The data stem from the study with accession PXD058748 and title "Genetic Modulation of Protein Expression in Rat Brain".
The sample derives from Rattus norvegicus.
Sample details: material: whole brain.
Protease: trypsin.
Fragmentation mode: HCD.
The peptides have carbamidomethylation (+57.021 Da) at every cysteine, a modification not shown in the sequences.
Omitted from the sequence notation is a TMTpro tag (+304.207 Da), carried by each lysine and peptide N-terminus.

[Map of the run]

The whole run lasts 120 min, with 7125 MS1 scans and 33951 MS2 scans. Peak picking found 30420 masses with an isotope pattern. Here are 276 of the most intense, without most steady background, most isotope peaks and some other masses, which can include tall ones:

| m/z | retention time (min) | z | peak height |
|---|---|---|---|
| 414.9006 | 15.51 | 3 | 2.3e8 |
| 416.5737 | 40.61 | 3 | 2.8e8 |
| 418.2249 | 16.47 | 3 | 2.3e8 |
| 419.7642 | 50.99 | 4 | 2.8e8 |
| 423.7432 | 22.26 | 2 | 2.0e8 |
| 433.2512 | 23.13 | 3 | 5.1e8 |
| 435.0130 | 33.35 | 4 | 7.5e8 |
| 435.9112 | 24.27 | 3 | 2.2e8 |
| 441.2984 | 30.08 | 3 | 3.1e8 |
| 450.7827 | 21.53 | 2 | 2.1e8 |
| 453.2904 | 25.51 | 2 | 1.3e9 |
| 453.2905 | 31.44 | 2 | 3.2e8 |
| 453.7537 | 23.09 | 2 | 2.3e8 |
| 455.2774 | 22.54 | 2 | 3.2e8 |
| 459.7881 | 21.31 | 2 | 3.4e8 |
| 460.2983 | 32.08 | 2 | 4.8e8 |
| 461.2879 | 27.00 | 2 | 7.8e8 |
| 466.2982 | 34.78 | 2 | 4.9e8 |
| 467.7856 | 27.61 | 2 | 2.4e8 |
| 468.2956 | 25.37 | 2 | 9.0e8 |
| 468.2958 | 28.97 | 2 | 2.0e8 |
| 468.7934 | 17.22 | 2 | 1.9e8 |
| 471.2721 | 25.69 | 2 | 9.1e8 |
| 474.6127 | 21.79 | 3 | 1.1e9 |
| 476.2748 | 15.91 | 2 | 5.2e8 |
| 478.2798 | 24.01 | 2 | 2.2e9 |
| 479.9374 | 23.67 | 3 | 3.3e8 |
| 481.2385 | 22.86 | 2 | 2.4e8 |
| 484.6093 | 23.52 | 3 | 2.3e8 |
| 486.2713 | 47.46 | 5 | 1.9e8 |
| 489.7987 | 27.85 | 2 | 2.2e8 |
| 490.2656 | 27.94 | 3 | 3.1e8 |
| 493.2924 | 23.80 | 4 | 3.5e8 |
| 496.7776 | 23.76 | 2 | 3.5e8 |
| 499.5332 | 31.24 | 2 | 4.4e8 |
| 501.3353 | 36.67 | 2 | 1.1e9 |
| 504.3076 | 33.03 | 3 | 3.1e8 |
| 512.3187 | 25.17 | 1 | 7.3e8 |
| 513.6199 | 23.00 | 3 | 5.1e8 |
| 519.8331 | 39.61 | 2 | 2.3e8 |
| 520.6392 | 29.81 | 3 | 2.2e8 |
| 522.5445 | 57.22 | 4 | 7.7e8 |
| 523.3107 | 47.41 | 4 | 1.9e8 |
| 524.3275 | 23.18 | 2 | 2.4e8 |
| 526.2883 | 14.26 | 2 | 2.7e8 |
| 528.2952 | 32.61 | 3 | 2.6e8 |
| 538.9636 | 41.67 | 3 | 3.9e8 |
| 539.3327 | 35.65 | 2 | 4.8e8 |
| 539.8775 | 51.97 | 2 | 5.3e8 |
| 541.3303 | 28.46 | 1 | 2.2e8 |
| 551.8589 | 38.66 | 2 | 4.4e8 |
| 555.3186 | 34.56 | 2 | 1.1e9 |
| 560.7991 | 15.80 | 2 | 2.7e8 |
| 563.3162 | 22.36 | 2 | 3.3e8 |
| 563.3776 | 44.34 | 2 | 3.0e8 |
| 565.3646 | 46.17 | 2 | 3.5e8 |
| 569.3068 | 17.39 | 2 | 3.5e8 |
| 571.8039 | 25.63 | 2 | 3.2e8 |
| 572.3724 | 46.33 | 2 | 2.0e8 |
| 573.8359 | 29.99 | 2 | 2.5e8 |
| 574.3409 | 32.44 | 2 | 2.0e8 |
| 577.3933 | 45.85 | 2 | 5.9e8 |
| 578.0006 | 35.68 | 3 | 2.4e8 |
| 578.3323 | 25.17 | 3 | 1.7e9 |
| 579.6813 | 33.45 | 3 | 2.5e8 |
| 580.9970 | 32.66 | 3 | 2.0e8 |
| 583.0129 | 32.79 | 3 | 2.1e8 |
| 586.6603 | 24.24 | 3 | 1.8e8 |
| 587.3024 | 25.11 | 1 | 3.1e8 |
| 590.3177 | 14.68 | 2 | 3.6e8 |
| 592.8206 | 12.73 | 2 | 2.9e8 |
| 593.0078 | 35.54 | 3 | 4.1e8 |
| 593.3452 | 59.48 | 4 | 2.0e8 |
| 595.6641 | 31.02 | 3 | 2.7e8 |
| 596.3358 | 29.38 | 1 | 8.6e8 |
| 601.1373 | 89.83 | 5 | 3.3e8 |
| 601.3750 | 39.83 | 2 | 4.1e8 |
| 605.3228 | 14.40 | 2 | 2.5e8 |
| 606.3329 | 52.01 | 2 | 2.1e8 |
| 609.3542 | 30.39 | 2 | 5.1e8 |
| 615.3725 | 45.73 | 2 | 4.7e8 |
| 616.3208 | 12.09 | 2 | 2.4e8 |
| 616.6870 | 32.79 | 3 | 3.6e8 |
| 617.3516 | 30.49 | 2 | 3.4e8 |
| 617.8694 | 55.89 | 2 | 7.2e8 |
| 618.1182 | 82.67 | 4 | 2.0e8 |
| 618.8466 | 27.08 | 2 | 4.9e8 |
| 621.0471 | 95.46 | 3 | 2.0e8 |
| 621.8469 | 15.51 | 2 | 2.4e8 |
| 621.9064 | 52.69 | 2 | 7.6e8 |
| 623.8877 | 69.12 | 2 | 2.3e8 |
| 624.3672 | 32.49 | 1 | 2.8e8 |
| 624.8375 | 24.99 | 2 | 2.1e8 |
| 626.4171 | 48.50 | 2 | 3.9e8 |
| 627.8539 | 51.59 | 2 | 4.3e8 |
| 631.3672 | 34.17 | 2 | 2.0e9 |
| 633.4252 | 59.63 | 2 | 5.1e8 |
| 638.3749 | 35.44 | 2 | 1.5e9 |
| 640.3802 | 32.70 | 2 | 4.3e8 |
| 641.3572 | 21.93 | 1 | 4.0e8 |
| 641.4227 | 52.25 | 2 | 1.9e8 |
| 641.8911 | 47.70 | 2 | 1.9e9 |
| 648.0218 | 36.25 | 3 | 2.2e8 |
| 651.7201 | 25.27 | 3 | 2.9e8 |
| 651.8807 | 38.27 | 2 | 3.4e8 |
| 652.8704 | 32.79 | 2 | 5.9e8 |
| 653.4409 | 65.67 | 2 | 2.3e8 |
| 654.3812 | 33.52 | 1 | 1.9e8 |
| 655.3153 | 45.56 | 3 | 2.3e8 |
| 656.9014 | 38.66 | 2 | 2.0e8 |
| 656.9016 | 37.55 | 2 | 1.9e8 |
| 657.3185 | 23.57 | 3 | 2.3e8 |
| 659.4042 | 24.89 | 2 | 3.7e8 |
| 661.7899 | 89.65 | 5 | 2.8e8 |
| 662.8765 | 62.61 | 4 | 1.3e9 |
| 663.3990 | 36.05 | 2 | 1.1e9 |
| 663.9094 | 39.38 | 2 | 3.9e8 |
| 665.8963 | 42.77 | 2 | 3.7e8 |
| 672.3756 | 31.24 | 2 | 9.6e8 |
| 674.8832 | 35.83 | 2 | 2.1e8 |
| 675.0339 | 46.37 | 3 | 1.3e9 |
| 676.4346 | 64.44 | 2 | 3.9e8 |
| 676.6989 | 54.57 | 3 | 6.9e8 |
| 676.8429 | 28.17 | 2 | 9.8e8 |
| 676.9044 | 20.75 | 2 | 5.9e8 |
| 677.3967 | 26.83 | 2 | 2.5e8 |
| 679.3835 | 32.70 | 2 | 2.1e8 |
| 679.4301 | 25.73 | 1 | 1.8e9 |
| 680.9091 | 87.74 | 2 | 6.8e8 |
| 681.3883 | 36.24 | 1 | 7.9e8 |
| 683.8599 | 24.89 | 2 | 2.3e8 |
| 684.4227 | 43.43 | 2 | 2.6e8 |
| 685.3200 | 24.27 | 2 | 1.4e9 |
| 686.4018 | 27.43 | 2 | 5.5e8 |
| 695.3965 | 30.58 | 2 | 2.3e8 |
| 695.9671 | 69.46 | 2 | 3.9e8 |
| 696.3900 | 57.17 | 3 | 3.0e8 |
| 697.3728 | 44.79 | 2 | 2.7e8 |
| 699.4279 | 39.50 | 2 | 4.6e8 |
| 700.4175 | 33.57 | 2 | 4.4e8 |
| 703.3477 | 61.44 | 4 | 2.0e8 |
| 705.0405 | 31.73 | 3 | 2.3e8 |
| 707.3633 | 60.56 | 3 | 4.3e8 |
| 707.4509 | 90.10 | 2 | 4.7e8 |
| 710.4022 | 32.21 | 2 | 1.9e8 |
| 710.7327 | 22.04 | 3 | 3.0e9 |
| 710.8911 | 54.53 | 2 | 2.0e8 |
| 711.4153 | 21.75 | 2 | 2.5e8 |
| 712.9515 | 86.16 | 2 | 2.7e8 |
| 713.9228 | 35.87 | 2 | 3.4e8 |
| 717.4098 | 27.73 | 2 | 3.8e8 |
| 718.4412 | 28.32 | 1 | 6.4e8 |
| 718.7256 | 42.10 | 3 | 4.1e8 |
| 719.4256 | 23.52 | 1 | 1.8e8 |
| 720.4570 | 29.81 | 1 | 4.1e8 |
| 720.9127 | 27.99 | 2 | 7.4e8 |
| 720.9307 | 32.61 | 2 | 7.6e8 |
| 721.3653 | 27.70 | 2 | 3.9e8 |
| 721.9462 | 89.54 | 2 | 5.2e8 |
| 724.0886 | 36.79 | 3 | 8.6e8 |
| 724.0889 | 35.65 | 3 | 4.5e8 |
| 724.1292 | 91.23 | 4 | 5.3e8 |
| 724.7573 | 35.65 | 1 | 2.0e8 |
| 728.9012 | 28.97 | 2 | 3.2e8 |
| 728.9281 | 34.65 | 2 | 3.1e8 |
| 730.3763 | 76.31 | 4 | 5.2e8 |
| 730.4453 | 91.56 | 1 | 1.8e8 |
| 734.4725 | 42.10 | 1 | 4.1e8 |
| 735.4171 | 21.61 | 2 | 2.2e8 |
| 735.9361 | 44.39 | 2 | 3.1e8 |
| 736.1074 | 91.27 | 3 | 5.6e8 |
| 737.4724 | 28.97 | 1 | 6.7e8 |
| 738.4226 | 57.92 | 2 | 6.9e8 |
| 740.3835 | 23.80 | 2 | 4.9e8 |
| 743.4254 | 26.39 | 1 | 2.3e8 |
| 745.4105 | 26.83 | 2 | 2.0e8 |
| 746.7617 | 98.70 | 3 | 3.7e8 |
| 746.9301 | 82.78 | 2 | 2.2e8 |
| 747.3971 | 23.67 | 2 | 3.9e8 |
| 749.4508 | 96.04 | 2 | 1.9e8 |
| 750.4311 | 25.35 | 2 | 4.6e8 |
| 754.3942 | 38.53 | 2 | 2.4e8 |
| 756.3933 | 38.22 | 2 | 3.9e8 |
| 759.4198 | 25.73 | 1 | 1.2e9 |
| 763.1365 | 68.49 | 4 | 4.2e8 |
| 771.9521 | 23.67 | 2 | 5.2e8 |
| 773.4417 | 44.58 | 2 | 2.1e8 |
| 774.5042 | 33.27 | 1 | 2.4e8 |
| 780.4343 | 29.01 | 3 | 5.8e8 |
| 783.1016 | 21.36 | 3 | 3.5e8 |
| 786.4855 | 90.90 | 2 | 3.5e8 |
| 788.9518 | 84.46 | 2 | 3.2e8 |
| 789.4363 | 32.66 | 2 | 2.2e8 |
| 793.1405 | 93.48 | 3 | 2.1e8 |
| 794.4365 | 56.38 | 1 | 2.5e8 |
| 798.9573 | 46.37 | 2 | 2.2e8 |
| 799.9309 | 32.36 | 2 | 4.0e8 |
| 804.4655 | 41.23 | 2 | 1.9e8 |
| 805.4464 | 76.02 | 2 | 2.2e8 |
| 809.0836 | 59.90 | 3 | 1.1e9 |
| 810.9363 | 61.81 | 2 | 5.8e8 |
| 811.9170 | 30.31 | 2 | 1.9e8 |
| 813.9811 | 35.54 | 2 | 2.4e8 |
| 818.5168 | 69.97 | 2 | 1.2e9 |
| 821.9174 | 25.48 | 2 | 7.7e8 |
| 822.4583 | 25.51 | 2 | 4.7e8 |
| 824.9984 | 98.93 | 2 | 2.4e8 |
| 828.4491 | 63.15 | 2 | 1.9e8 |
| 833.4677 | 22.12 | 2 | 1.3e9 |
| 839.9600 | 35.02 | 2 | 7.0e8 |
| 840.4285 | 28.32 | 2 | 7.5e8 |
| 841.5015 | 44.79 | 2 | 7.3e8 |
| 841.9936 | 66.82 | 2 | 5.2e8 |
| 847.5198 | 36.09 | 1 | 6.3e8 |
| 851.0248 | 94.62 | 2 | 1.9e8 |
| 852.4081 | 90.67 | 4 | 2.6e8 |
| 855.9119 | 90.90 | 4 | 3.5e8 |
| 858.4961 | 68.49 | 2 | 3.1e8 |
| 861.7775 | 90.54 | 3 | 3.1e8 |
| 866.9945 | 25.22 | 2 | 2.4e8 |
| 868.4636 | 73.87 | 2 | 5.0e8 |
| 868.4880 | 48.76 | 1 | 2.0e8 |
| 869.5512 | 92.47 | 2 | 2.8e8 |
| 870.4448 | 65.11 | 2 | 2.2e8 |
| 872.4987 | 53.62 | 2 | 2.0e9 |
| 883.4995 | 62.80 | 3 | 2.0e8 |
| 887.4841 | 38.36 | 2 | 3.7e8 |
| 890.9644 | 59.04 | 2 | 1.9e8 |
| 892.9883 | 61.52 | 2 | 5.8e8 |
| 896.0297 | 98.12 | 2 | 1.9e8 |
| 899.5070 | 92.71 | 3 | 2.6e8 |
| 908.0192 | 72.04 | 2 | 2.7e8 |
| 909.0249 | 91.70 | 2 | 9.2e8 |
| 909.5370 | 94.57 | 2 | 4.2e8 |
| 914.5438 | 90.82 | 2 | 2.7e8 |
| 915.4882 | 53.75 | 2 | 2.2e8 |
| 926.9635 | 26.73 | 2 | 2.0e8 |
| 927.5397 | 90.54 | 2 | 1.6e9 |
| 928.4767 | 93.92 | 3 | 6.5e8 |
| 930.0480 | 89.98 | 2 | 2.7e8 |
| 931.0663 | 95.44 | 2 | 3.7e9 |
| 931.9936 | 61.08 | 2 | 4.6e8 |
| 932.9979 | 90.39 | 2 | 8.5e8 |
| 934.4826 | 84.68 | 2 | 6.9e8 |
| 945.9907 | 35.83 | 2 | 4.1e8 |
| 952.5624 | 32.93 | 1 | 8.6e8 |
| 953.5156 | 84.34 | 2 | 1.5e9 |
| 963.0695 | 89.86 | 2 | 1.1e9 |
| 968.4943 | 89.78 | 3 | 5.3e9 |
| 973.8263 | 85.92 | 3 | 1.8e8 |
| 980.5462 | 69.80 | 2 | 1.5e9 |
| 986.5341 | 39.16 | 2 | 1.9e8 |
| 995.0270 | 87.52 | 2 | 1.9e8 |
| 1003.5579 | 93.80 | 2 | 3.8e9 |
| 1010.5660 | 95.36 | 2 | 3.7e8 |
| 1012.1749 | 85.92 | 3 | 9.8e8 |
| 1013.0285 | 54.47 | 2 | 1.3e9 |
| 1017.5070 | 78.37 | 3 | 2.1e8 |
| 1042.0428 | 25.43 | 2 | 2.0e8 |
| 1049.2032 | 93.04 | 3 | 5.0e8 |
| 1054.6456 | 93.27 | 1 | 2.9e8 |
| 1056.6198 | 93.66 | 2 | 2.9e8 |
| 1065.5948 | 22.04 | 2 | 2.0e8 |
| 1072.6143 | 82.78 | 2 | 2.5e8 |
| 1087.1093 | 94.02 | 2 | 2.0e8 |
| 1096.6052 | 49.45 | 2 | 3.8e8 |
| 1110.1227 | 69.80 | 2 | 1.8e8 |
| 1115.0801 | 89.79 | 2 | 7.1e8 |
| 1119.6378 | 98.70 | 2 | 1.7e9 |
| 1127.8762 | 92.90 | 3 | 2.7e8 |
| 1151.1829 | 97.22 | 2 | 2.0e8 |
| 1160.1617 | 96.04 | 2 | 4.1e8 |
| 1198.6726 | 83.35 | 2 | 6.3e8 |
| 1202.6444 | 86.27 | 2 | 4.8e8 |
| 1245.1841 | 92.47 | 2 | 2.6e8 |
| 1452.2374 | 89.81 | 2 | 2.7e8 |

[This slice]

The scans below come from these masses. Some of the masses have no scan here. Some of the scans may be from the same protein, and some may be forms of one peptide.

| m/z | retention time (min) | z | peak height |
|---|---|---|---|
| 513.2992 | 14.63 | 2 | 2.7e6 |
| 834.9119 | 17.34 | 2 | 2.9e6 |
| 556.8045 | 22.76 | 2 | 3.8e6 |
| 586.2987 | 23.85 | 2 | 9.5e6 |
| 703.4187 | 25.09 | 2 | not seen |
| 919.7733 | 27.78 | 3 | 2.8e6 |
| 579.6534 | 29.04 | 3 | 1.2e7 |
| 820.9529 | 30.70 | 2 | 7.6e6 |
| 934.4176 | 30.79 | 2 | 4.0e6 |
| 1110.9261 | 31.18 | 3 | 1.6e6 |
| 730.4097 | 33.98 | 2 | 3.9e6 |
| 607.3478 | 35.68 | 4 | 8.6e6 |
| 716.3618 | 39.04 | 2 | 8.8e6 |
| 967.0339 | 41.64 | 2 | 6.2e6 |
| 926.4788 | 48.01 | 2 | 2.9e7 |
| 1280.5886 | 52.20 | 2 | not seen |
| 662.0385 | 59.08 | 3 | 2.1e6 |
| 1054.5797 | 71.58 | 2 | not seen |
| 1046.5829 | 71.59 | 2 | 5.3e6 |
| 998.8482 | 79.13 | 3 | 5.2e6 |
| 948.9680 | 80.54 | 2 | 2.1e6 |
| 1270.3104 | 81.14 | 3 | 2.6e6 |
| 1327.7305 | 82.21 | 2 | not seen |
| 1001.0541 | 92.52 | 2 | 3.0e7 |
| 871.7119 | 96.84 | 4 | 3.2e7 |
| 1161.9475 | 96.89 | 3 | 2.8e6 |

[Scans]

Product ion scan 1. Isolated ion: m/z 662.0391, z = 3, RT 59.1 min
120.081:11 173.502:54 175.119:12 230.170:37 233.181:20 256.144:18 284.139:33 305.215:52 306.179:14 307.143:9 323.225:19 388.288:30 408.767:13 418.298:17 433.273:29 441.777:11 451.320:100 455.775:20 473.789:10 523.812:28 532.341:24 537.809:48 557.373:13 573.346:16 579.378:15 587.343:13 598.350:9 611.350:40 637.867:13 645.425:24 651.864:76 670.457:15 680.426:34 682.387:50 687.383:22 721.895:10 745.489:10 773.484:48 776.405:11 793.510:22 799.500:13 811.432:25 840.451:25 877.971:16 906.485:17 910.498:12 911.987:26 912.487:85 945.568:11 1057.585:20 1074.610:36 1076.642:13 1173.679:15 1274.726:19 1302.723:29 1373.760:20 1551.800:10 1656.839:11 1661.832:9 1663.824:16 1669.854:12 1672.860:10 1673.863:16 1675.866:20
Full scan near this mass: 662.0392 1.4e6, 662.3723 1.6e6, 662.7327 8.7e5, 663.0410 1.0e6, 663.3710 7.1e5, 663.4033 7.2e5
Assigned peaks: cleaved tag 305.215, y2++ 306.179, b4++ 408.767, b1 418.298, y1 451.320, b6++ 537.809, b2-NH3 557.373, b7++ 587.343, y2 611.350, b8++ 651.864, b3-NH3 670.457, y3 682.387, b9++ 687.383, b4-NH3 799.500, y4 811.432, y5 910.498, b5 945.568, b6-NH3 1057.585, b6 1074.610, b7 1173.679, a8 1274.726, b8 1302.723, b9 1373.760
Best match: LRIEEEVEACK
Probability correct: 99%
From: Microtubule-actin cross-linking factor 1 (Macf1, D3ZHV2)

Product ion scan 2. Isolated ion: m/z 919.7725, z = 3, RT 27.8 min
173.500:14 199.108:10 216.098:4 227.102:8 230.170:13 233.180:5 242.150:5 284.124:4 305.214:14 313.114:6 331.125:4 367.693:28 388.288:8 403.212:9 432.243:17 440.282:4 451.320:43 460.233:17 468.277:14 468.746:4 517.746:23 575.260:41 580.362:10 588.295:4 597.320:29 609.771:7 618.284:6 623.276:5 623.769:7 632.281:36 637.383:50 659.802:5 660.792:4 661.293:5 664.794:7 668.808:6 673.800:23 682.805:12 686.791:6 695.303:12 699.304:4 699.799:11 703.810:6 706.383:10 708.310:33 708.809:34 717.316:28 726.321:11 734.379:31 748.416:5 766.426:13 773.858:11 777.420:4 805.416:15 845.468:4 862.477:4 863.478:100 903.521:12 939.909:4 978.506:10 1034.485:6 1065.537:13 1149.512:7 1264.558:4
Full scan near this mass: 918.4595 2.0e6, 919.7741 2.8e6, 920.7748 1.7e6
Assigned peaks: internal PE-CO 199.108, internal NT 216.098, internal PE 227.102, internal LQ 242.150, internal PEG 284.124, cleaved tag 305.214, internal DNT-H2O 313.114, internal DNT 331.125, b3++ 367.693, b4++ 403.212, y5++ 432.243, a1 440.282, y1 451.320, b5++ 460.233, b1 468.277, b6++ 517.746, b7++ 575.260, y2 580.362, y8-H2O++ 588.295, b2 597.320, b8-H2O++ 623.276, b8-NH3++ 623.769, b8++ 632.281, y3 637.383, b9-H2O++ 673.800, b9++ 682.805, a3 706.383, b10-H2O++ 717.316, b10++ 726.321, b3 734.379, y4-H2O 748.416, y4 766.426, b11-H2O++ 773.858, a4 777.420, b4 805.416, y5-H2O 845.468, y5 863.478, y6 978.506, b6 1034.485, y7 1065.537, b7 1149.512
Best match: YEHANDDNTSLQSDPEGEK
Probability correct: 99%
From: Pyridoxal-dependent decarboxylase domain-containing protein 1 (Pdxdc1, A0A1W2Q6L1)

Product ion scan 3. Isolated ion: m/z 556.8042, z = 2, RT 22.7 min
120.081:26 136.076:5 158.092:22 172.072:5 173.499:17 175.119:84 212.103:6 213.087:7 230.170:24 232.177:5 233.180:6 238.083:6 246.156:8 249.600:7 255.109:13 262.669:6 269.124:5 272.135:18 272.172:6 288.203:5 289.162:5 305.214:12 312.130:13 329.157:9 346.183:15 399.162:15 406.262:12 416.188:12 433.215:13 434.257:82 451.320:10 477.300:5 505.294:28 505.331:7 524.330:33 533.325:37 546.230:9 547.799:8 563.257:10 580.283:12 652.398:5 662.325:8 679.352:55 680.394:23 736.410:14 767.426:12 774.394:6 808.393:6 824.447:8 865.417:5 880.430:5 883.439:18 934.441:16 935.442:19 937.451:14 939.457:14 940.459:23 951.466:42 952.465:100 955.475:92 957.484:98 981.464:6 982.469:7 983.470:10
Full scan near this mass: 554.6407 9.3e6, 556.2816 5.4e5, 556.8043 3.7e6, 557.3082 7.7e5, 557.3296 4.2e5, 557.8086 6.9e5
Assigned peaks: imm F 120.081, y1-NH3 158.092, y1 175.119, y2-NH3 272.135, y2 289.162, cleaved tag 305.214, y3-NH3 329.157, y3 346.183, a1 406.262, y4-NH3 416.188, y4 433.215, b1 434.257, a2 505.331, b2 533.325, precursor-H2O++ 547.799, y5-NH3 563.257, y5 580.283, a3 652.398, y6-NH3 662.325, y6 679.352, b3 680.394, b4 767.426, b5 824.447
Best match: EVFSGNR
Probability correct: 99%
From: Spermatogenesis associated, serine-rich 2 (Spats2, A0A8I6ANK6)

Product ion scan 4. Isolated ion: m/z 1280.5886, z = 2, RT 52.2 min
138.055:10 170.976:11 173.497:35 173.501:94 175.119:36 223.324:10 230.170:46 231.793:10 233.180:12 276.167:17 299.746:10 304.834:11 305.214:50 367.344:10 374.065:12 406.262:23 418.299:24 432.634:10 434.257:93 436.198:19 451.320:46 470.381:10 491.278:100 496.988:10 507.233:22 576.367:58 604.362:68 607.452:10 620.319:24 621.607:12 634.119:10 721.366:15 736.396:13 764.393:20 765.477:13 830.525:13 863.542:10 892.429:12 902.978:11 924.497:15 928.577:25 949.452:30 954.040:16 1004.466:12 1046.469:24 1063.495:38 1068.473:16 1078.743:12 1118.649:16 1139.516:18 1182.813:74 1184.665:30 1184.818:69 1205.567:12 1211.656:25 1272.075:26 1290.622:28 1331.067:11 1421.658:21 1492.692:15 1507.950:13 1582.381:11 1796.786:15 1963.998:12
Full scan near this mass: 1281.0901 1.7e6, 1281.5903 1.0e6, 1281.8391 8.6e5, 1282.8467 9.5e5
Assigned peaks: y1 175.119, y2 276.167, cleaved tag 305.214, a1 406.262, b1 434.257, y3 436.198, b2 491.278, y4 507.233, a3 576.367, b3 604.362, y5 620.319, y6 721.366, a4 736.396, b4 764.393, y8 892.429, y9 949.452, y10-NH3 1046.469, y10 1063.495, b7 1068.473, b8 1139.516, precursor-NH3++ 1272.075, y12 1290.622, y13 1421.658, y14 1492.692, y17 1796.786
Best match: EGICGSCAMNINGGNTLACTR
Probability correct: 99%
From: Succinate dehydrogenase [ubiquinone] iron-sulfur subunit, mitochondrial (Sdhb, P21913)

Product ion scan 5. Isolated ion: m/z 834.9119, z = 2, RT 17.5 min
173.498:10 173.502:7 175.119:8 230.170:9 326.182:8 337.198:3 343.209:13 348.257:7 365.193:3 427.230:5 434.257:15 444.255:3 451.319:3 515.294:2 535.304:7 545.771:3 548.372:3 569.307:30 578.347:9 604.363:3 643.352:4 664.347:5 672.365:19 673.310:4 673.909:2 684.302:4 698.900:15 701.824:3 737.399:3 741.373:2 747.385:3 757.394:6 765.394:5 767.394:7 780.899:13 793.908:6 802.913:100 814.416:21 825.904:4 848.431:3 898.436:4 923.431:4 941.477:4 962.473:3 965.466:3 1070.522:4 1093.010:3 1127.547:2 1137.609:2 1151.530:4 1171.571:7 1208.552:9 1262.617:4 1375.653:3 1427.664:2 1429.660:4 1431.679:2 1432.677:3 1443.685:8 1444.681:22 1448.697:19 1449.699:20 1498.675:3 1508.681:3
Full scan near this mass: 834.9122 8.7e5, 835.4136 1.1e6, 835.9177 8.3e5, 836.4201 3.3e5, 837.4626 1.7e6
Assigned peaks: y1 175.119, y3-NH3 326.182, y3 343.209, y4-NH3 427.230, b1 434.257, y4 444.255, y5 515.294, b2 535.304, y6 643.352, b3 664.347, a4 737.399, b4-H2O 747.385, y7 757.394, b4 765.394, precursor-CH4SO++ 802.913, precursor-H2O++ 825.904, b5-CH4SO 848.431, y9-CH4SO 941.477, b6-CH4SO 962.473, y10-CH4SO 1070.522, y11-CH4SO 1171.571, b8-NH3 1208.552, b9-CH4SO 1262.617
Best match: ETETM[Oxidation]NQATPAR
Probability correct: 99%
From: Calcium dependent secretion activator 2 (Cadps2, A0A8I6GDI0)

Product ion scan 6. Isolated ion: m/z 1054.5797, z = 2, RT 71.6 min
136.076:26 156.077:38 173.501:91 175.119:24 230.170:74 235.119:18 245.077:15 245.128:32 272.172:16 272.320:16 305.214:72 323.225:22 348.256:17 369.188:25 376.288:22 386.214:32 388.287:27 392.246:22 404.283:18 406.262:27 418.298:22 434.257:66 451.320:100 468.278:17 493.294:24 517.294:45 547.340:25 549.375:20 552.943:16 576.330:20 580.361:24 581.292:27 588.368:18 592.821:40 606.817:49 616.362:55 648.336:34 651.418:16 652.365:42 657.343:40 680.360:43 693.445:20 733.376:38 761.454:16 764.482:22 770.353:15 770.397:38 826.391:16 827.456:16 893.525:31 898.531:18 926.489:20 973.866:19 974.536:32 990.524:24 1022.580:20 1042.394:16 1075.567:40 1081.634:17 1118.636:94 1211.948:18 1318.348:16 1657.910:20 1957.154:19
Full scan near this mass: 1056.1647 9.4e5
Assigned peaks: cleaved tag 305.214, a1 406.262, b1 434.257, y1 451.320, b2-CH4SO 517.294, y2 580.361, b2 581.292, b3-CH4SO 616.362, a3 652.365, b3 680.360, y3 693.445, y4 764.482, b5-CH4SO 827.456, y5 893.525, b6 990.524, precursor-CH4SO++ 1022.580, y7 1118.636
Best match: EM[Oxidation]VPNVPQEALEK
Probability correct: 99%
From: von Willebrand factor A domain-containing protein 8 (Vwa8, A0A0G2K3W1)

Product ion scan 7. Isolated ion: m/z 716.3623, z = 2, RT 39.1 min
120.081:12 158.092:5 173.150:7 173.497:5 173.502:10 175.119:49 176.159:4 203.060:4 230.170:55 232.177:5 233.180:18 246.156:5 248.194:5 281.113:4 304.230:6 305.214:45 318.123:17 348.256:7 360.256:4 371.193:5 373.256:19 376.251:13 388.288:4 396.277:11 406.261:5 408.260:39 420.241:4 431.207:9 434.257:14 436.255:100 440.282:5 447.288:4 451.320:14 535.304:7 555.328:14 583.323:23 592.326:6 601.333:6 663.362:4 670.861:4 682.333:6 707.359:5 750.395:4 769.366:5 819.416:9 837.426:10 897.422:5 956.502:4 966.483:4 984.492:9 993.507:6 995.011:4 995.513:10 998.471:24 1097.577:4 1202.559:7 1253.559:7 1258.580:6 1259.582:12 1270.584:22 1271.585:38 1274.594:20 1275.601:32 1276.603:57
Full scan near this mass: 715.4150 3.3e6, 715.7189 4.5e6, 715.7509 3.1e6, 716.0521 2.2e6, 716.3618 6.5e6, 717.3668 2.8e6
Assigned peaks: imm F 120.081, y1-NH3 158.092, y1 175.119, cleaved tag 305.214, y2-NH3 318.123, a1 406.261, y3-NH3 431.207, b1 434.257, b2 535.304, b3 592.326, b4 663.362, y5 682.333, precursor-H2O++ 707.359, b5 750.395, y6 769.366, b6-H2O 819.416, b6 837.426, y8 897.422, a7 956.502, b7-H2O 966.483, b7 984.492, y9 998.471, b8 1097.577
Best match: ETGASSFLCR
Probability correct: 99%
From: Tripeptidyl-peptidase 2 (Tpp2, Q64560)

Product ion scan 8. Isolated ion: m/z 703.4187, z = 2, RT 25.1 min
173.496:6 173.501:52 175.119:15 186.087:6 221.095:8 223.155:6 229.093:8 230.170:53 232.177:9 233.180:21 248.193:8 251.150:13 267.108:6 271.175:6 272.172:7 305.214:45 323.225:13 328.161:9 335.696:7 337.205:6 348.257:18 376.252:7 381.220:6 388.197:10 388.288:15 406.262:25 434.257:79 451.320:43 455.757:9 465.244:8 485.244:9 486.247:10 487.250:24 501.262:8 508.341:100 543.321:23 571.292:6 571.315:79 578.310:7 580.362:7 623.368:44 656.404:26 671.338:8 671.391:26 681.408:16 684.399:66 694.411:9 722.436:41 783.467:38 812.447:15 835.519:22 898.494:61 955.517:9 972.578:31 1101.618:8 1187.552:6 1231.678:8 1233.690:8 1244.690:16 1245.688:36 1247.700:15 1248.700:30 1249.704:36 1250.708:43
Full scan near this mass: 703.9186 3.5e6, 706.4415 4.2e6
Assigned peaks: internal HL-CO 223.155, internal HL 251.150, cleaved tag 305.214, a1 406.262, b1 434.257, y1 451.320, internal HLVD 465.244, y2 508.341, a2 543.321, b2 571.315, y3 623.368, a3 656.404, b3 684.399, precursor-H2O++ 694.411, y4 722.436, b4 783.467, y5 835.519, b5 898.494, b6 955.517, y6 972.578
Best match: EHLVDGK
Probability correct: 99%
From: Ras-specific guanine nucleotide-releasing factor 2 (Rasgrf2, Q99JE4)

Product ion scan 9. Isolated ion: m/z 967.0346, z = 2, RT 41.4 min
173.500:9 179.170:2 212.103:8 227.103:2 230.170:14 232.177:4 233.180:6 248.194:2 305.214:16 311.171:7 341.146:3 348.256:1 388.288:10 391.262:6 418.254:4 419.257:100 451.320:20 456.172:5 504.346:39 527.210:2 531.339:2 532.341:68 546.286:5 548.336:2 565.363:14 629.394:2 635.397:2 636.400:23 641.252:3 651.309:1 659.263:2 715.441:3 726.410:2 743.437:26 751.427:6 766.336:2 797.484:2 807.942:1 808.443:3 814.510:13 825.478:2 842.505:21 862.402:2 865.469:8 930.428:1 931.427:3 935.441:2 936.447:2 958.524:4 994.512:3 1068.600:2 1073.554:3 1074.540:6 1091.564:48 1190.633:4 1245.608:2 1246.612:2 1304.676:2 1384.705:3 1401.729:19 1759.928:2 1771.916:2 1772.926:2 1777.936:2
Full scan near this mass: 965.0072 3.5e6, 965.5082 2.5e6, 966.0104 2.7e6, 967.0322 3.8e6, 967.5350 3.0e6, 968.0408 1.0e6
Assigned peaks: internal PN 212.103, internal PE 227.103, cleaved tag 305.214, internal PNV 311.171, internal PEN 341.146, a1 391.262, b1 419.257, y1 451.320, internal PEND 456.172, a2 504.346, internal PENDA 527.210, b2 532.341, y7++ 546.286, y2-NH3 548.336, y2 565.363, b3 629.394, y3 636.400, internal PENDAN 641.252, internal PNVPEN 651.309, a4 715.441, b4-NH3 726.410, b4 743.437, y4 751.427, a5 814.510, b5-NH3 825.478, b5 842.505, y5 865.469, precursor-NH3++ 958.524, y6 994.512, b7 1068.600, y7-H2O 1073.554, y7-NH3 1074.540, y7 1091.564, y8 1190.633, y9 1304.676, y10-NH3 1384.705, y10 1401.729
Best match: NIPNVPENDANK
Probability correct: 99%
From: Protein GOLM2 (Golm2, D3ZW58)

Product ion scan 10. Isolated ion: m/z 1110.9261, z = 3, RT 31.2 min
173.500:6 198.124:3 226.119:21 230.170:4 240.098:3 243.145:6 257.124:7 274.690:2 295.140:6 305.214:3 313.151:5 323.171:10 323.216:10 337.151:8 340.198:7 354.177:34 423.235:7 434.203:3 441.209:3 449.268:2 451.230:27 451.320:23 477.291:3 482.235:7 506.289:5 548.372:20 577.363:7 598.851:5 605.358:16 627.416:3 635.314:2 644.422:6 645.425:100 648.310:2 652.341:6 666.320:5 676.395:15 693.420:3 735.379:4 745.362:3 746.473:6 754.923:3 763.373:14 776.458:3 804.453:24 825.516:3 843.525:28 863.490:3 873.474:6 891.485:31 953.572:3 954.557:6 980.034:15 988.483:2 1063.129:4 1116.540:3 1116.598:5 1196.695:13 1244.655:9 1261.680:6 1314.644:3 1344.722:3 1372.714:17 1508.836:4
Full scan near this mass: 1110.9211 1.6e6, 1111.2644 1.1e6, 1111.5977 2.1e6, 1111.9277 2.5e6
Assigned peaks: internal PQ-CO 198.124, internal PQ 226.119, internal QQ 257.124, y2++ 274.690, internal QSP-H2O 295.140, cleaved tag 305.214, internal QSP 313.151, internal QPP 323.171, y3++ 323.216, internal PQQ 354.177, internal QSPQ 441.209, b2 449.268, internal QQPP 451.230, y1 451.320, y6-H2O++ 477.291, internal PQQQ 482.235, b3 506.289, y2 548.372, a4 577.363, y8++ 598.851, b4 605.358, y3-H2O 627.416, internal PPQQPS 635.314, y3 645.425, internal PQQPSQ 666.320, b5 676.395, y4 746.473, y11++ 754.923, a6 776.458, b6 804.453, y5-H2O 825.516, y5 843.525, a7 863.490, b7-H2O 873.474, b7 891.485, y6-H2O 953.572, y6-NH3 954.557, y15++ 980.034, b9 1116.598, y8 1196.695, b10 1244.655, a11 1344.722, b11 1372.714, y11 1508.836
Best match: GSGVAQSPQQQPPQQPSQPQQPTPPK
Probability correct: 99%
From: Phosphofurin acidic cluster sorting protein 1 (Pacs1, O88588)

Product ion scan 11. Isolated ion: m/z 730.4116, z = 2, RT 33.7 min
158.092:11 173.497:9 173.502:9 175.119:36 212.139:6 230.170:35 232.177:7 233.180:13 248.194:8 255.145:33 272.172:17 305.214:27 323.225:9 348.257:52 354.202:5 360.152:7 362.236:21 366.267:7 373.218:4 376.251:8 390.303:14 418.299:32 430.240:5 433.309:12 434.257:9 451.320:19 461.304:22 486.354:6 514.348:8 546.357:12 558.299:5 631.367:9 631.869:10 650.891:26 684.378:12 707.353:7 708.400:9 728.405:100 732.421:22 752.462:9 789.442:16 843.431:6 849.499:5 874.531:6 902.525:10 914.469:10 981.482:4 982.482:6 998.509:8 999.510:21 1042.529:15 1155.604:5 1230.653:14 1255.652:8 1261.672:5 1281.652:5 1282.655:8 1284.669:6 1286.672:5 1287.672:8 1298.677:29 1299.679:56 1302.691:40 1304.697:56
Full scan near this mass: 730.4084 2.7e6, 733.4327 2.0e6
Assigned peaks: y1-NH3 158.092, y1 175.119, y2-NH3 255.145, y2 272.172, cleaved tag 305.214, y3 373.218, a1 390.303, b1 418.299, y4 430.240, b2 546.357, y5 558.299, y7 728.405, b4 732.421, b5 789.442, y8 843.431, a6 874.531, b6 902.525, y9 914.469, y10 1042.529
Best match: LQADGLQGTPR
Probability correct: 99%
From: Mitochondrial basic amino acids transporter (Slc25a29, Q5HZE0)

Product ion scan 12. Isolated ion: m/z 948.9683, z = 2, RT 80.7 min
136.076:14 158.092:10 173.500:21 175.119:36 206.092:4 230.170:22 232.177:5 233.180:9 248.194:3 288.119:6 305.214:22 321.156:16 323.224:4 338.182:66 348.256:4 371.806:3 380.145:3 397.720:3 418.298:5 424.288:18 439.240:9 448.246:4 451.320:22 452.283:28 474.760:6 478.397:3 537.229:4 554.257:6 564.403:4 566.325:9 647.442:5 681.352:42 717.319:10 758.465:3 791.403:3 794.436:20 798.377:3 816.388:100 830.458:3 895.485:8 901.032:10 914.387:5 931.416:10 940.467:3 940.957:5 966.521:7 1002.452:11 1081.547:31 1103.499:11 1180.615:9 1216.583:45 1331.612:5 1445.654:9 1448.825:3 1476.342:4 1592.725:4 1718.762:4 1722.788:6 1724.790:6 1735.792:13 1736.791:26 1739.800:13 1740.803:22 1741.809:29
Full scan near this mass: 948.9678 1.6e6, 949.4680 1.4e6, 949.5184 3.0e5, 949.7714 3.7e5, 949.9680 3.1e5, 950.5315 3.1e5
Assigned peaks: imm Y 136.076, y1-NH3 158.092, y1 175.119, internal TAD 288.119, cleaved tag 305.214, y2-NH3 321.156, y2 338.182, internal YSE 380.145, a1 424.288, b1 452.283, y4-NH3 537.229, y4 554.257, b2 566.325, b3 681.352, y5 717.319, b4 794.436, y6-H2O 798.377, y6 816.388, b5 895.485, y7-NH3 914.387, y7 931.416, b6 966.521, y8 1002.452, b7 1081.547, y9 1103.499, b8 1180.615, y10 1216.583, y11 1331.612, y12 1445.654
Best match: FNDITADVYSEYR
Probability correct: 99%
From: Transmembrane anterior posterior transformation 1 (Tapt1, A0A8I6A632)

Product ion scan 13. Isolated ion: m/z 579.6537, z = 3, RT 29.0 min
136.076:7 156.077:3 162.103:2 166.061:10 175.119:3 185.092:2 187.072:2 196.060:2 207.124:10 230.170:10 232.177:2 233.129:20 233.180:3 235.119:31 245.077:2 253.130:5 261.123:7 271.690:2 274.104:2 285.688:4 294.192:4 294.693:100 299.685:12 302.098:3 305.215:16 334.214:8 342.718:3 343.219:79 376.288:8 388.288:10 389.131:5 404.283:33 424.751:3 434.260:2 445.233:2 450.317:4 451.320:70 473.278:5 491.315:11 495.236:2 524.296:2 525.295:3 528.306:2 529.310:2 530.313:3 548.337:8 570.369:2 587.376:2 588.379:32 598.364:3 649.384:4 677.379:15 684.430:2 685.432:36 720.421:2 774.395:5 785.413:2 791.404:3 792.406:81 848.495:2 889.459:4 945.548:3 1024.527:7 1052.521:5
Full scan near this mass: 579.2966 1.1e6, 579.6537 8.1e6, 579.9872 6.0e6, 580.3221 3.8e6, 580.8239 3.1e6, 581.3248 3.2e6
Assigned peaks: imm Y 136.076, internal GE 187.072, internal PH-CO 207.124, internal PY-CO 233.129, internal PH 235.119, internal ED 245.077, internal PY 261.123, internal SGE 274.104, y2++ 294.693, internal GED 302.098, cleaved tag 305.215, y3++ 343.219, a1 376.288, internal SGED 389.131, b1 404.283, y4++ 424.751, y1 451.320, y5++ 473.278, b2 491.315, internal PYPH 495.236, b3 548.337, y2-H2O 570.369, y2 588.379, a4 649.384, b4 677.379, y3 685.432, b5-H2O 774.395, b5 792.406, y4 848.495, b6 889.459, y5 945.548, a7 1024.527, b7 1052.521
Best match: VSGEDPYPHK
Probability correct: 99%
From: Lysine--tRNA ligase (Kars1, Q5XIM7)

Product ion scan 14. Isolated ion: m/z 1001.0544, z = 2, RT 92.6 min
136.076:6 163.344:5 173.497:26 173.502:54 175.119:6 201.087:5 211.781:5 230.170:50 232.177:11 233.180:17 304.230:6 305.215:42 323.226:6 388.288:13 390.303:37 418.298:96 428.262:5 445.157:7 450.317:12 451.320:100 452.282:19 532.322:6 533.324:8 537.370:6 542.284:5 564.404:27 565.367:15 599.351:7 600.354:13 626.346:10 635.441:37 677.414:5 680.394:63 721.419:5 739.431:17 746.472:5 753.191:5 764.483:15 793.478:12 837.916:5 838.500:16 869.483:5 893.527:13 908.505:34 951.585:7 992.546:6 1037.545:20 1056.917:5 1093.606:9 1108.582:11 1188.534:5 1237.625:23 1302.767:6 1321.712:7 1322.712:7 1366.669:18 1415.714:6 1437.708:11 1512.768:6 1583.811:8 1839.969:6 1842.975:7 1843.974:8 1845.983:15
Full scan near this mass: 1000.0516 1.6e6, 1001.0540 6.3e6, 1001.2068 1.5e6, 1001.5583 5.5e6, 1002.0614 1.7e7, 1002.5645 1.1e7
Assigned peaks: internal EA 201.087, cleaved tag 305.215, a1 390.303, b1 418.298, internal DEAE 445.157, y1 451.320, a2 537.370, y2 564.404, b2 565.367, y3 635.441, b3 680.394, y4-H2O 746.472, y4 764.483, b4 793.478, y5 893.527, b5 908.505, precursor-NH3++ 992.546, b6 1037.545, y7 1093.606, b7 1108.582, b8 1237.625, y9 1321.712, y9 isotope 1322.712, b9 1366.669, b10 1437.708, y11 1583.811
Best match: IFDIDEAEEAIK
Probability correct: 99%
From: Eukaryotic translation initiation factor 2 subunit 2 (Eif2s2, A6KI11)

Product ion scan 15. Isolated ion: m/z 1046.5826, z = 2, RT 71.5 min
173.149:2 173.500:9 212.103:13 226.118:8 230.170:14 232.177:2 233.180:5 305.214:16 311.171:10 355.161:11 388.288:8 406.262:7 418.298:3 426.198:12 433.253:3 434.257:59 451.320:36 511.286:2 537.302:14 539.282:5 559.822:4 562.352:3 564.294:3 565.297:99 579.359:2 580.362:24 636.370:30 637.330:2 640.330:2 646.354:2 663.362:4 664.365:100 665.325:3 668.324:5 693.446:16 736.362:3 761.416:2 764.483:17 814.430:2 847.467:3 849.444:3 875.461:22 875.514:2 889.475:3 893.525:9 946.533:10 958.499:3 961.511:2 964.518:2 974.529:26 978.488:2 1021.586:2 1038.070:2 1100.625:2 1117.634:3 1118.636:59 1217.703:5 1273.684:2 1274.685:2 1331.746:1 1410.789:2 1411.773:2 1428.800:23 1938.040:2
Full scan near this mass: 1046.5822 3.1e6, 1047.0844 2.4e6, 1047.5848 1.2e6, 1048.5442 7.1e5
Against scan 6, the neutral mass is about 15.99 Da lighter. The peaks in common include that scan's b1, y1, y2, y3, y4, y5 and y7. Moved by the same mass: that scan's b2 to 565.297, b3 to 664.365, b6 to 974.529.
Assigned peaks: internal PN 212.103, internal PQ 226.118, cleaved tag 305.214, internal VPN 311.171, internal PQE 355.161, a1 406.262, internal PQEA 426.198, b1 434.257, y1 451.320, a2 537.302, internal PQEAL 539.282, y7++ 559.822, y2-H2O 562.352, b2 565.297, y2 580.362, a3 636.370, b3-H2O 646.354, b3 664.365, internal PNVPQE 665.325, internal PQEALE 668.324, y3 693.446, b4 761.416, y4 764.483, a5 847.467, b5 875.461, y5-H2O 875.514, y5 893.525, a6 946.533, b6 974.529, y6 1021.586, precursor-NH3++ 1038.070, y7-H2O 1100.625, y7 1118.636, y8 1217.703, y9 1331.746, y10-H2O 1410.789, y10-NH3 1411.773, y10 1428.800
Best match: EMVPNVPQEALEK
Probability correct: 99%
From: von Willebrand factor A domain-containing protein 8 (Vwa8, A0A0G2K3W1)

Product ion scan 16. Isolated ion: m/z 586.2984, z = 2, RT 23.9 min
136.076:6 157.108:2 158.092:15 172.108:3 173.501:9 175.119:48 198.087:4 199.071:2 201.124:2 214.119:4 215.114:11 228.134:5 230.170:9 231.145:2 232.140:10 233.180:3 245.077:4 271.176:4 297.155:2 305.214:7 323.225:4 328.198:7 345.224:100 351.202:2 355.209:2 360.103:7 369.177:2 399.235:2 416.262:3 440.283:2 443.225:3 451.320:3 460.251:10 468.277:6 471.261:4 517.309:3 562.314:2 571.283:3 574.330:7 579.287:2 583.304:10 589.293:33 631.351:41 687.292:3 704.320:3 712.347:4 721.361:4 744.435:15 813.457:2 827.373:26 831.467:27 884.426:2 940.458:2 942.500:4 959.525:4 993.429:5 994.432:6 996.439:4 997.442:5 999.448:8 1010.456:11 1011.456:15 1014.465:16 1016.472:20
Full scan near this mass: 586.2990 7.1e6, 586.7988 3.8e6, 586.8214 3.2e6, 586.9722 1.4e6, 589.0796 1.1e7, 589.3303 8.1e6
Assigned peaks: imm Y 136.076, y1-H2O 157.108, y1-NH3 158.092, y1 175.119, y2-NH3 215.114, y2 232.140, internal DE 245.077, cleaved tag 305.214, y3-NH3 328.198, y3 345.224, internal DED 360.103, a1 440.283, y4-NH3 443.225, y4 460.251, b1 468.277, y5-H2O 571.283, b2 583.304, y5 589.293, y6-NH3 687.292, y6 704.320, b3 712.347, b4 827.373, b5 940.458
Best match: YDEDLGR
Probability correct: 99%
From: Spermatogenesis associated, serine-rich 2 (Spats2, A0A8I6ANK6)

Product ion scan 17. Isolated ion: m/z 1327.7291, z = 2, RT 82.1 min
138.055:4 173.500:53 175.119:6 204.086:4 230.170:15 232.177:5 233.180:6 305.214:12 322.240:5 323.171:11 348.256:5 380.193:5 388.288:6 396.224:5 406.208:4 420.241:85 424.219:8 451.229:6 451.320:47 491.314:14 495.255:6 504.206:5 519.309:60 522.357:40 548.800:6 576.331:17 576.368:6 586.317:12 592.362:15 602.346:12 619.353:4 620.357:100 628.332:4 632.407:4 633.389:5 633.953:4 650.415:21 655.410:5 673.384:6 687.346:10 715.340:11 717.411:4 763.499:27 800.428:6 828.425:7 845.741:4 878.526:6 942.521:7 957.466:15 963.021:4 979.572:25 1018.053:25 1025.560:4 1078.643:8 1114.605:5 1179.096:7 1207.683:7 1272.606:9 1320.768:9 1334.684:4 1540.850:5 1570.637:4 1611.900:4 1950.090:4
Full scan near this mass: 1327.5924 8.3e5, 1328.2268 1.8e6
Assigned peaks: cleaved tag 305.214, internal PPQ 323.171, b1 420.241, internal TPPQ 424.219, y1 451.320, a2 491.314, internal PPQTA 495.255, b2 519.309, y2 522.357, a3 592.362, b3-H2O 602.346, b3 620.357, y3-H2O 632.407, y3-NH3 633.389, y3 650.415, b4 717.411, y4 763.499, y5 878.526, b6 942.521, y6 979.572, y16++ 1018.053, b7-H2O 1025.560, y7 1078.643, b8 1114.605, y8 1207.683, y9 1320.768, b10 1334.684, y11 1540.850, y12 1611.900
Best match: DVTPPQTAGYIEVTDLQAK
Probability correct: 99%
From: von Willebrand factor A domain-containing protein 8 (Vwa8, A0A0G2K3W1)

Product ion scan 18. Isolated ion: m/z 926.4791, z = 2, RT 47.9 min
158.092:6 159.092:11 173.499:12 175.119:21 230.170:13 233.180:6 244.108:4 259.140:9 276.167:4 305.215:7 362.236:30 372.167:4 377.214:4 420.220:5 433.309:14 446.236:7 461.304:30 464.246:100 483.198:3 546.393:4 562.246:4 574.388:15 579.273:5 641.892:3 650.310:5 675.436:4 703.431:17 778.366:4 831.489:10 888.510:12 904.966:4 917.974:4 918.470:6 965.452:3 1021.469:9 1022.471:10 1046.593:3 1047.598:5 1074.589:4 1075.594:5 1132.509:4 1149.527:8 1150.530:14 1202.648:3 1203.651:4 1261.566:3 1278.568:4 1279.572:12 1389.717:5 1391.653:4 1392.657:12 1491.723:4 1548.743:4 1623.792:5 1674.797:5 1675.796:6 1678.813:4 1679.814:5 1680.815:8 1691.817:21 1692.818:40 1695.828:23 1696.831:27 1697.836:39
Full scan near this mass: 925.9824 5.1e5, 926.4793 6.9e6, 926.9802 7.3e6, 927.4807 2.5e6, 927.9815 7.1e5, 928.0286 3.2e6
Assigned peaks: y1-NH3 158.092, imm W 159.092, y1 175.119, internal GW 244.108, y2-NH3 259.140, y2 276.167, cleaved tag 305.215, b1 362.236, internal QGW 372.167, y3 377.214, a2 433.309, y4-H2O 446.236, b2 461.304, y4 464.246, a3 546.393, y5-NH3 562.246, b3 574.388, y5 579.273, y6 650.310, a4 675.436, b4 703.431, y7 778.366, b5 831.489, b6 888.510, precursor-NH3++ 917.974, precursor-NH3++ isotope 918.470, y9 1021.469, y9 isotope 1022.471, a7 1046.593, b7 1074.589, b7 isotope 1075.594, y10-NH3 1132.509, y10 1149.527, b8 1202.648, b8 isotope 1203.651, y11 1278.568, y12 1391.653
Best match: GVLEQGWQADSTTR
Probability correct: 99%
From: COP9 signalosome complex subunit 8 (Cops8, Q6P4Z9)

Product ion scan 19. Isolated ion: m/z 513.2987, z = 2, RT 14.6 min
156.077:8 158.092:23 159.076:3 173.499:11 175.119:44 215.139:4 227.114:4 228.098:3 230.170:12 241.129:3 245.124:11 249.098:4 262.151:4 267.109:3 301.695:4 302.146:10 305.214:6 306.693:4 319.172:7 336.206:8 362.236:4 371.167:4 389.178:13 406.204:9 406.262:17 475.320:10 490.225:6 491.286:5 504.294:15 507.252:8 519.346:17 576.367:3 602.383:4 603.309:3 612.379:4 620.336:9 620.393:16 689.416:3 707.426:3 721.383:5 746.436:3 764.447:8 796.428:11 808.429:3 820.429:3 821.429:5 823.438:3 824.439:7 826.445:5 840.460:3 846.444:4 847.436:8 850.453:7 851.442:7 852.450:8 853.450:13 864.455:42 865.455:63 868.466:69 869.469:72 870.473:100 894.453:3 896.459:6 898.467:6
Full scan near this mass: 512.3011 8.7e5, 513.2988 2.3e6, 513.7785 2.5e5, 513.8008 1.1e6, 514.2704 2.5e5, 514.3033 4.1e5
Assigned peaks: y1-NH3 158.092, y1 175.119, y2-NH3 245.124, y2 262.151, y3-NH3 302.146, cleaved tag 305.214, y3 319.172, y4-NH3 389.178, y4 406.204, b1 406.262, y5-NH3 490.225, precursor-H2O++ 504.294, y5 507.252, b2 519.346, b3-H2O 602.383, y6-NH3 603.309, y6 620.336, b3 620.393, b4-H2O 689.416, b4 707.426, b5-H2O 746.436, b5 764.447
Best match: TLTSGSR
Probability correct: 99%
From: Potassium channel tetramerization domain containing 16 (Kctd16, A0ABK0M5I7)

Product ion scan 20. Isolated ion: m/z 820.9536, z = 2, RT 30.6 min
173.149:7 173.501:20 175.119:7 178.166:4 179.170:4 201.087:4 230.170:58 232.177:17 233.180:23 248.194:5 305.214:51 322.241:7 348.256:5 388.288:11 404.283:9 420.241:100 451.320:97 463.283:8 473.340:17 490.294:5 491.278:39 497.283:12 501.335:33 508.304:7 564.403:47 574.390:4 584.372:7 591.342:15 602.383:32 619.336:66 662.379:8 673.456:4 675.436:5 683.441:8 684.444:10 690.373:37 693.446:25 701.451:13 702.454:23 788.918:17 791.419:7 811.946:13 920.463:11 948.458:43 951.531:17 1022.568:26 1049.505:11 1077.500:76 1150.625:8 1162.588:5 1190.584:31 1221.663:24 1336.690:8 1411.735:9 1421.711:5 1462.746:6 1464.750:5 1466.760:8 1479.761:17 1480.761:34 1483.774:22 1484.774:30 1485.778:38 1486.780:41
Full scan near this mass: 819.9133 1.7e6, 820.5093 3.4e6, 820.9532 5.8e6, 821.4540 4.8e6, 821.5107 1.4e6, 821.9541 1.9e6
Assigned peaks: internal AE 201.087, cleaved tag 305.214, b1 420.241, y1 451.320, a2 463.283, b2 491.278, y2 564.403, a3 591.342, b3 619.336, a4 662.379, y3-H2O 675.436, b4 690.373, y3 693.446, precursor-H2O++ 811.946, a6 920.463, b6 948.458, y5 951.531, y6 1022.568, a7 1049.505, b7 1077.500, y7 1150.625, a8 1162.588, b8 1190.584, y8 1221.663
Best match: DAQAEEEIK
Probability correct: 99%
From: Structural maintenance of chromosomes protein 1A (Smc1a, Q9Z1M9)

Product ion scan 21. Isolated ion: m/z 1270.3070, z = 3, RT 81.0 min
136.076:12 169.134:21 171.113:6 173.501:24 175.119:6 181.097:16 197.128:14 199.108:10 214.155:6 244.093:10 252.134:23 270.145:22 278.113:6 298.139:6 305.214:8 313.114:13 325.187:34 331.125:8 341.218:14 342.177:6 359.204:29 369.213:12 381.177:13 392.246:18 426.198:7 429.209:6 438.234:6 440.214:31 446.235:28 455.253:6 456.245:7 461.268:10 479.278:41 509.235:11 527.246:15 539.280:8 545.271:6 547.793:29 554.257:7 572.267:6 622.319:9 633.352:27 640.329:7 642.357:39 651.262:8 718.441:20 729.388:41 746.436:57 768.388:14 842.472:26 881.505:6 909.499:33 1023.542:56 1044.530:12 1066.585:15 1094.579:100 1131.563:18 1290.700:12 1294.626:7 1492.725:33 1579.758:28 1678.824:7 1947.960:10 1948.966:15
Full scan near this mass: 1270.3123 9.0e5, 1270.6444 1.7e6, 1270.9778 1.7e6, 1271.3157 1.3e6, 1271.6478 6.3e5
Assigned peaks: imm Y 136.076, internal PV-CO 169.134, internal GL 171.113, y1 175.119, internal PT-H2O 181.097, internal PV 197.128, internal PT 199.108, internal QD 244.093, internal PTA-H2O 252.134, internal PTA 270.145, internal YN 278.113, cleaved tag 305.214, internal QDS-H2O 313.114, internal PVQ 325.187, internal QDS 331.125, y3-NH3 342.177, y3 359.204, internal PTAV 369.213, b1 392.246, y4-NH3 429.209, internal PVQD 440.214, y4 446.235, internal PTAVS 456.245, b2-H2O 461.268, b2 479.278, internal PVQDS 527.246, internal PGLYN 545.271, b4 633.352, internal PVQDSL 640.329, y6 642.357, internal PTYSSD 651.262, a5 718.441, y7 729.388, b5 746.436, y8 842.472, a6 881.505, b6 909.499, b7 1023.542, y10 1044.530, a8 1066.585, b8 1094.579, y11 1131.563, b10 1290.700, y12 1294.626, y14 1492.725, y15 1579.758, y16 1678.824, y19 1947.960, y19 isotope 1948.966
Best match: SSPGLYNAPVQDSLQPTAVSPTYSSDISPVSPSR
Probability correct: 99%
From: Synaptopodin (Synpo, Q9Z327)

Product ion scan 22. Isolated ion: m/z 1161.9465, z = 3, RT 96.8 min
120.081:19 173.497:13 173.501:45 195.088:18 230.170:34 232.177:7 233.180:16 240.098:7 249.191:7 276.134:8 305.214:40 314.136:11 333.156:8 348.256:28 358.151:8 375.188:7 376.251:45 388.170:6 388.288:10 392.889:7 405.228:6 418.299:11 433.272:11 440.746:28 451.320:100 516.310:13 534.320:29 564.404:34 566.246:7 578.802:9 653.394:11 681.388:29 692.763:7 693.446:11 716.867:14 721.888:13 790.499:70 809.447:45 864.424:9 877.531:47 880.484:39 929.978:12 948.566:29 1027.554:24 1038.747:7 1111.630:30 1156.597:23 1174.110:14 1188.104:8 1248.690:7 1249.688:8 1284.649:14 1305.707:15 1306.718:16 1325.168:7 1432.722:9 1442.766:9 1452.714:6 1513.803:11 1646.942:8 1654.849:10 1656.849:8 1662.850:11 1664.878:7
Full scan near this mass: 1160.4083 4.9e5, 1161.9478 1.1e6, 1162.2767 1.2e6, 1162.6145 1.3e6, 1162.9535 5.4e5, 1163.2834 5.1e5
Assigned peaks: imm F 120.081, internal HG 195.088, internal FQ 276.134, cleaved tag 305.214, internal SPE 314.136, internal QFG 333.156, a1 348.256, internal GHY 358.151, b1 376.251, b2 433.272, y1 451.320, b3-H2O 516.310, b3 534.320, y2 564.404, a4 653.394, b4 681.388, y3 693.446, y10++ 721.888, y4 790.499, b5 809.447, y5 877.531, b6 880.484, y6 948.566, b7 1027.554, y7 1111.630, b8 1156.597, y8 1248.690, y8 isotope 1249.688, b9 1284.649, y9 1305.707, y9 isotope 1306.718, y10 1442.766, y11 1513.803
Best match: AGTFQAFEQFGQQLLAHGHYASPEIK
Probability correct: 99%
From: Spectrin alpha chain, non-erythrocytic 1 (Sptan1, P16086)

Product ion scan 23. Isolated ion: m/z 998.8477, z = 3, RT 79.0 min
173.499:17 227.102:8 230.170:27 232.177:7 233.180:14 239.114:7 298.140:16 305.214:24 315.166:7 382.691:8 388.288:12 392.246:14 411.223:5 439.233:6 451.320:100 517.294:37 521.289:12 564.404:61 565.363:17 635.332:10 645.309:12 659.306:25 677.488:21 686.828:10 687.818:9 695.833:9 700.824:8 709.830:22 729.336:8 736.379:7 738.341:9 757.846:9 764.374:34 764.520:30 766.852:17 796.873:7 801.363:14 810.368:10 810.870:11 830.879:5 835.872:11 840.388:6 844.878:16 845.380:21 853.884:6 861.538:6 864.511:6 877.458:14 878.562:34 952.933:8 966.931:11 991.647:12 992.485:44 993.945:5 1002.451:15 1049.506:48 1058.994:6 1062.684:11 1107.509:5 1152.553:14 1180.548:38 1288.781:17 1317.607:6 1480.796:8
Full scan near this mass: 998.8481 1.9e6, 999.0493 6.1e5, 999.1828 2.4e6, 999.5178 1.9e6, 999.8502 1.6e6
Assigned peaks: internal PE 227.102, internal HT 239.114, internal PEA 298.140, cleaved tag 305.214, internal LNS 315.166, b1 392.246, internal PEAL 411.223, y1 451.320, b2 521.289, y2 564.404, b3 635.332, b9++ 659.306, y3 677.488, b10-H2O++ 700.824, b10++ 709.830, b11-H2O++ 729.336, a4 736.379, b11++ 738.341, b12-H2O++ 757.846, b4 764.374, y4 764.520, b12++ 766.852, b13-H2O++ 801.363, b13++ 810.368, b13++ isotope 810.870, b14-H2O++ 844.878, b14-H2O++ isotope 845.380, b14++ 853.884, y5-NH3 861.538, b5 877.458, y5 878.562, b16++ 966.931, y6 991.647, b6 992.485, b17-NH3++ 993.945, b17++ 1002.451, b7 1049.506, b18++ 1058.994, y7 1062.684, b19-NH3++ 1107.509, a8 1152.553, b8 1180.548, y9 1288.781, b9 1317.607
Best match: SENELDGMHTGGSSPEALNSLLK
Probability correct: 99%
From: Microtubule-actin cross-linking factor 1 (Macf1, D3ZHV2)

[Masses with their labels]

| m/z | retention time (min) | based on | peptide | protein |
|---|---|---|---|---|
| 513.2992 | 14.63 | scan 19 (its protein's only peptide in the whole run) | TLTSGSR | Kctd16 (rests on one peptide) |
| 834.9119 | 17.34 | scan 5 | ETETM[Oxidation]NQATPAR | Cadps2 |
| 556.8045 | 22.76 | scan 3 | EVFSGNR | Spats2 |
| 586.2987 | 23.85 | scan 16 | YDEDLGR | Spats2 |
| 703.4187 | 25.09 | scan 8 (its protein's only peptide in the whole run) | EHLVDGK | Rasgrf2 (rests on one peptide) |
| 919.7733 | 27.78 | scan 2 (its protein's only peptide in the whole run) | YEHANDDNTSLQSDPEGEK | Pdxdc1 (rests on one peptide) |
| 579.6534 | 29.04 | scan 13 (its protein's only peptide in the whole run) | VSGEDPYPHK | Kars1 (rests on one peptide) |
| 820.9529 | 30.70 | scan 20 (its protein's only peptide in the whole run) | DAQAEEEIK | Smc1a (rests on one peptide) |
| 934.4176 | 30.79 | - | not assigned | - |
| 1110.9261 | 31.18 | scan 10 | GSGVAQSPQQQPPQQPSQPQQPTPPK | Pacs1 |
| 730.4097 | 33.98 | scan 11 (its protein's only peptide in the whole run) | LQADGLQGTPR | Slc25a29 (rests on one peptide) |
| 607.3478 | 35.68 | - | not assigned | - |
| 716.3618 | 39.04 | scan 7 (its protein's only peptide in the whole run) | ETGASSFLCR | Tpp2 (rests on one peptide) |
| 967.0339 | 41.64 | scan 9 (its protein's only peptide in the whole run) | NIPNVPENDANK | Golm2 (rests on one peptide) |
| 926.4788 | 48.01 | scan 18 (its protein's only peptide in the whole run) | GVLEQGWQADSTTR | Cops8 (rests on one peptide) |
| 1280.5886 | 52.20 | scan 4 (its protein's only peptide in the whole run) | EGICGSCAMNINGGNTLACTR | Sdhb (rests on one peptide) |
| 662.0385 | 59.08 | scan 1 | LRIEEEVEACK | Macf1 |
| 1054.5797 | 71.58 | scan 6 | EM[Oxidation]VPNVPQEALEK | Vwa8 |
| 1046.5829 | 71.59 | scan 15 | EMVPNVPQEALEK | Vwa8 |
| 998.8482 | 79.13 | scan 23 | SENELDGMHTGGSSPEALNSLLK | Macf1 |
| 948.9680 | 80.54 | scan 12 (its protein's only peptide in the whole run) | FNDITADVYSEYR | Tapt1 (rests on one peptide) |
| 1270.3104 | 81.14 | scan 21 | SSPGLYNAPVQDSLQPTAVSPTYSSDISPVSPSR | Synpo |
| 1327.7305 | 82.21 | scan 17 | DVTPPQTAGYIEVTDLQAK | Vwa8 |
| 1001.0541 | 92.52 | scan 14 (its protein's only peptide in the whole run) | IFDIDEAEEAIK | Eif2s2 (rests on one peptide) |
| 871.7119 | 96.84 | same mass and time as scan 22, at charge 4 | AGTFQAFEQFGQQLLAHGHYASPEIK | Sptan1 |
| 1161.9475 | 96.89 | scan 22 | AGTFQAFEQFGQQLLAHGHYASPEIK | Sptan1 |

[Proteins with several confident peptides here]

- Scans 1 and 23: 2 peptides of Microtubule-actin cross-linking factor 1 (Macf1, D3ZHV2). These scans cover residues 1016-1026 and 1834-1856 of its 5430 residues.
- Scans 3 and 16: 2 peptides of Spermatogenesis associated, serine-rich 2 (Spats2, A0A8I6ANK6). These scans cover residues 364-370 and 467-473 of its 570 residues.
- Scans 6, 15 and 17: 2 peptides of von Willebrand factor A domain-containing protein 8 (Vwa8, A0A0G2K3W1). These scans cover residues 621-633 and 1442-1460 of its 1905 residues.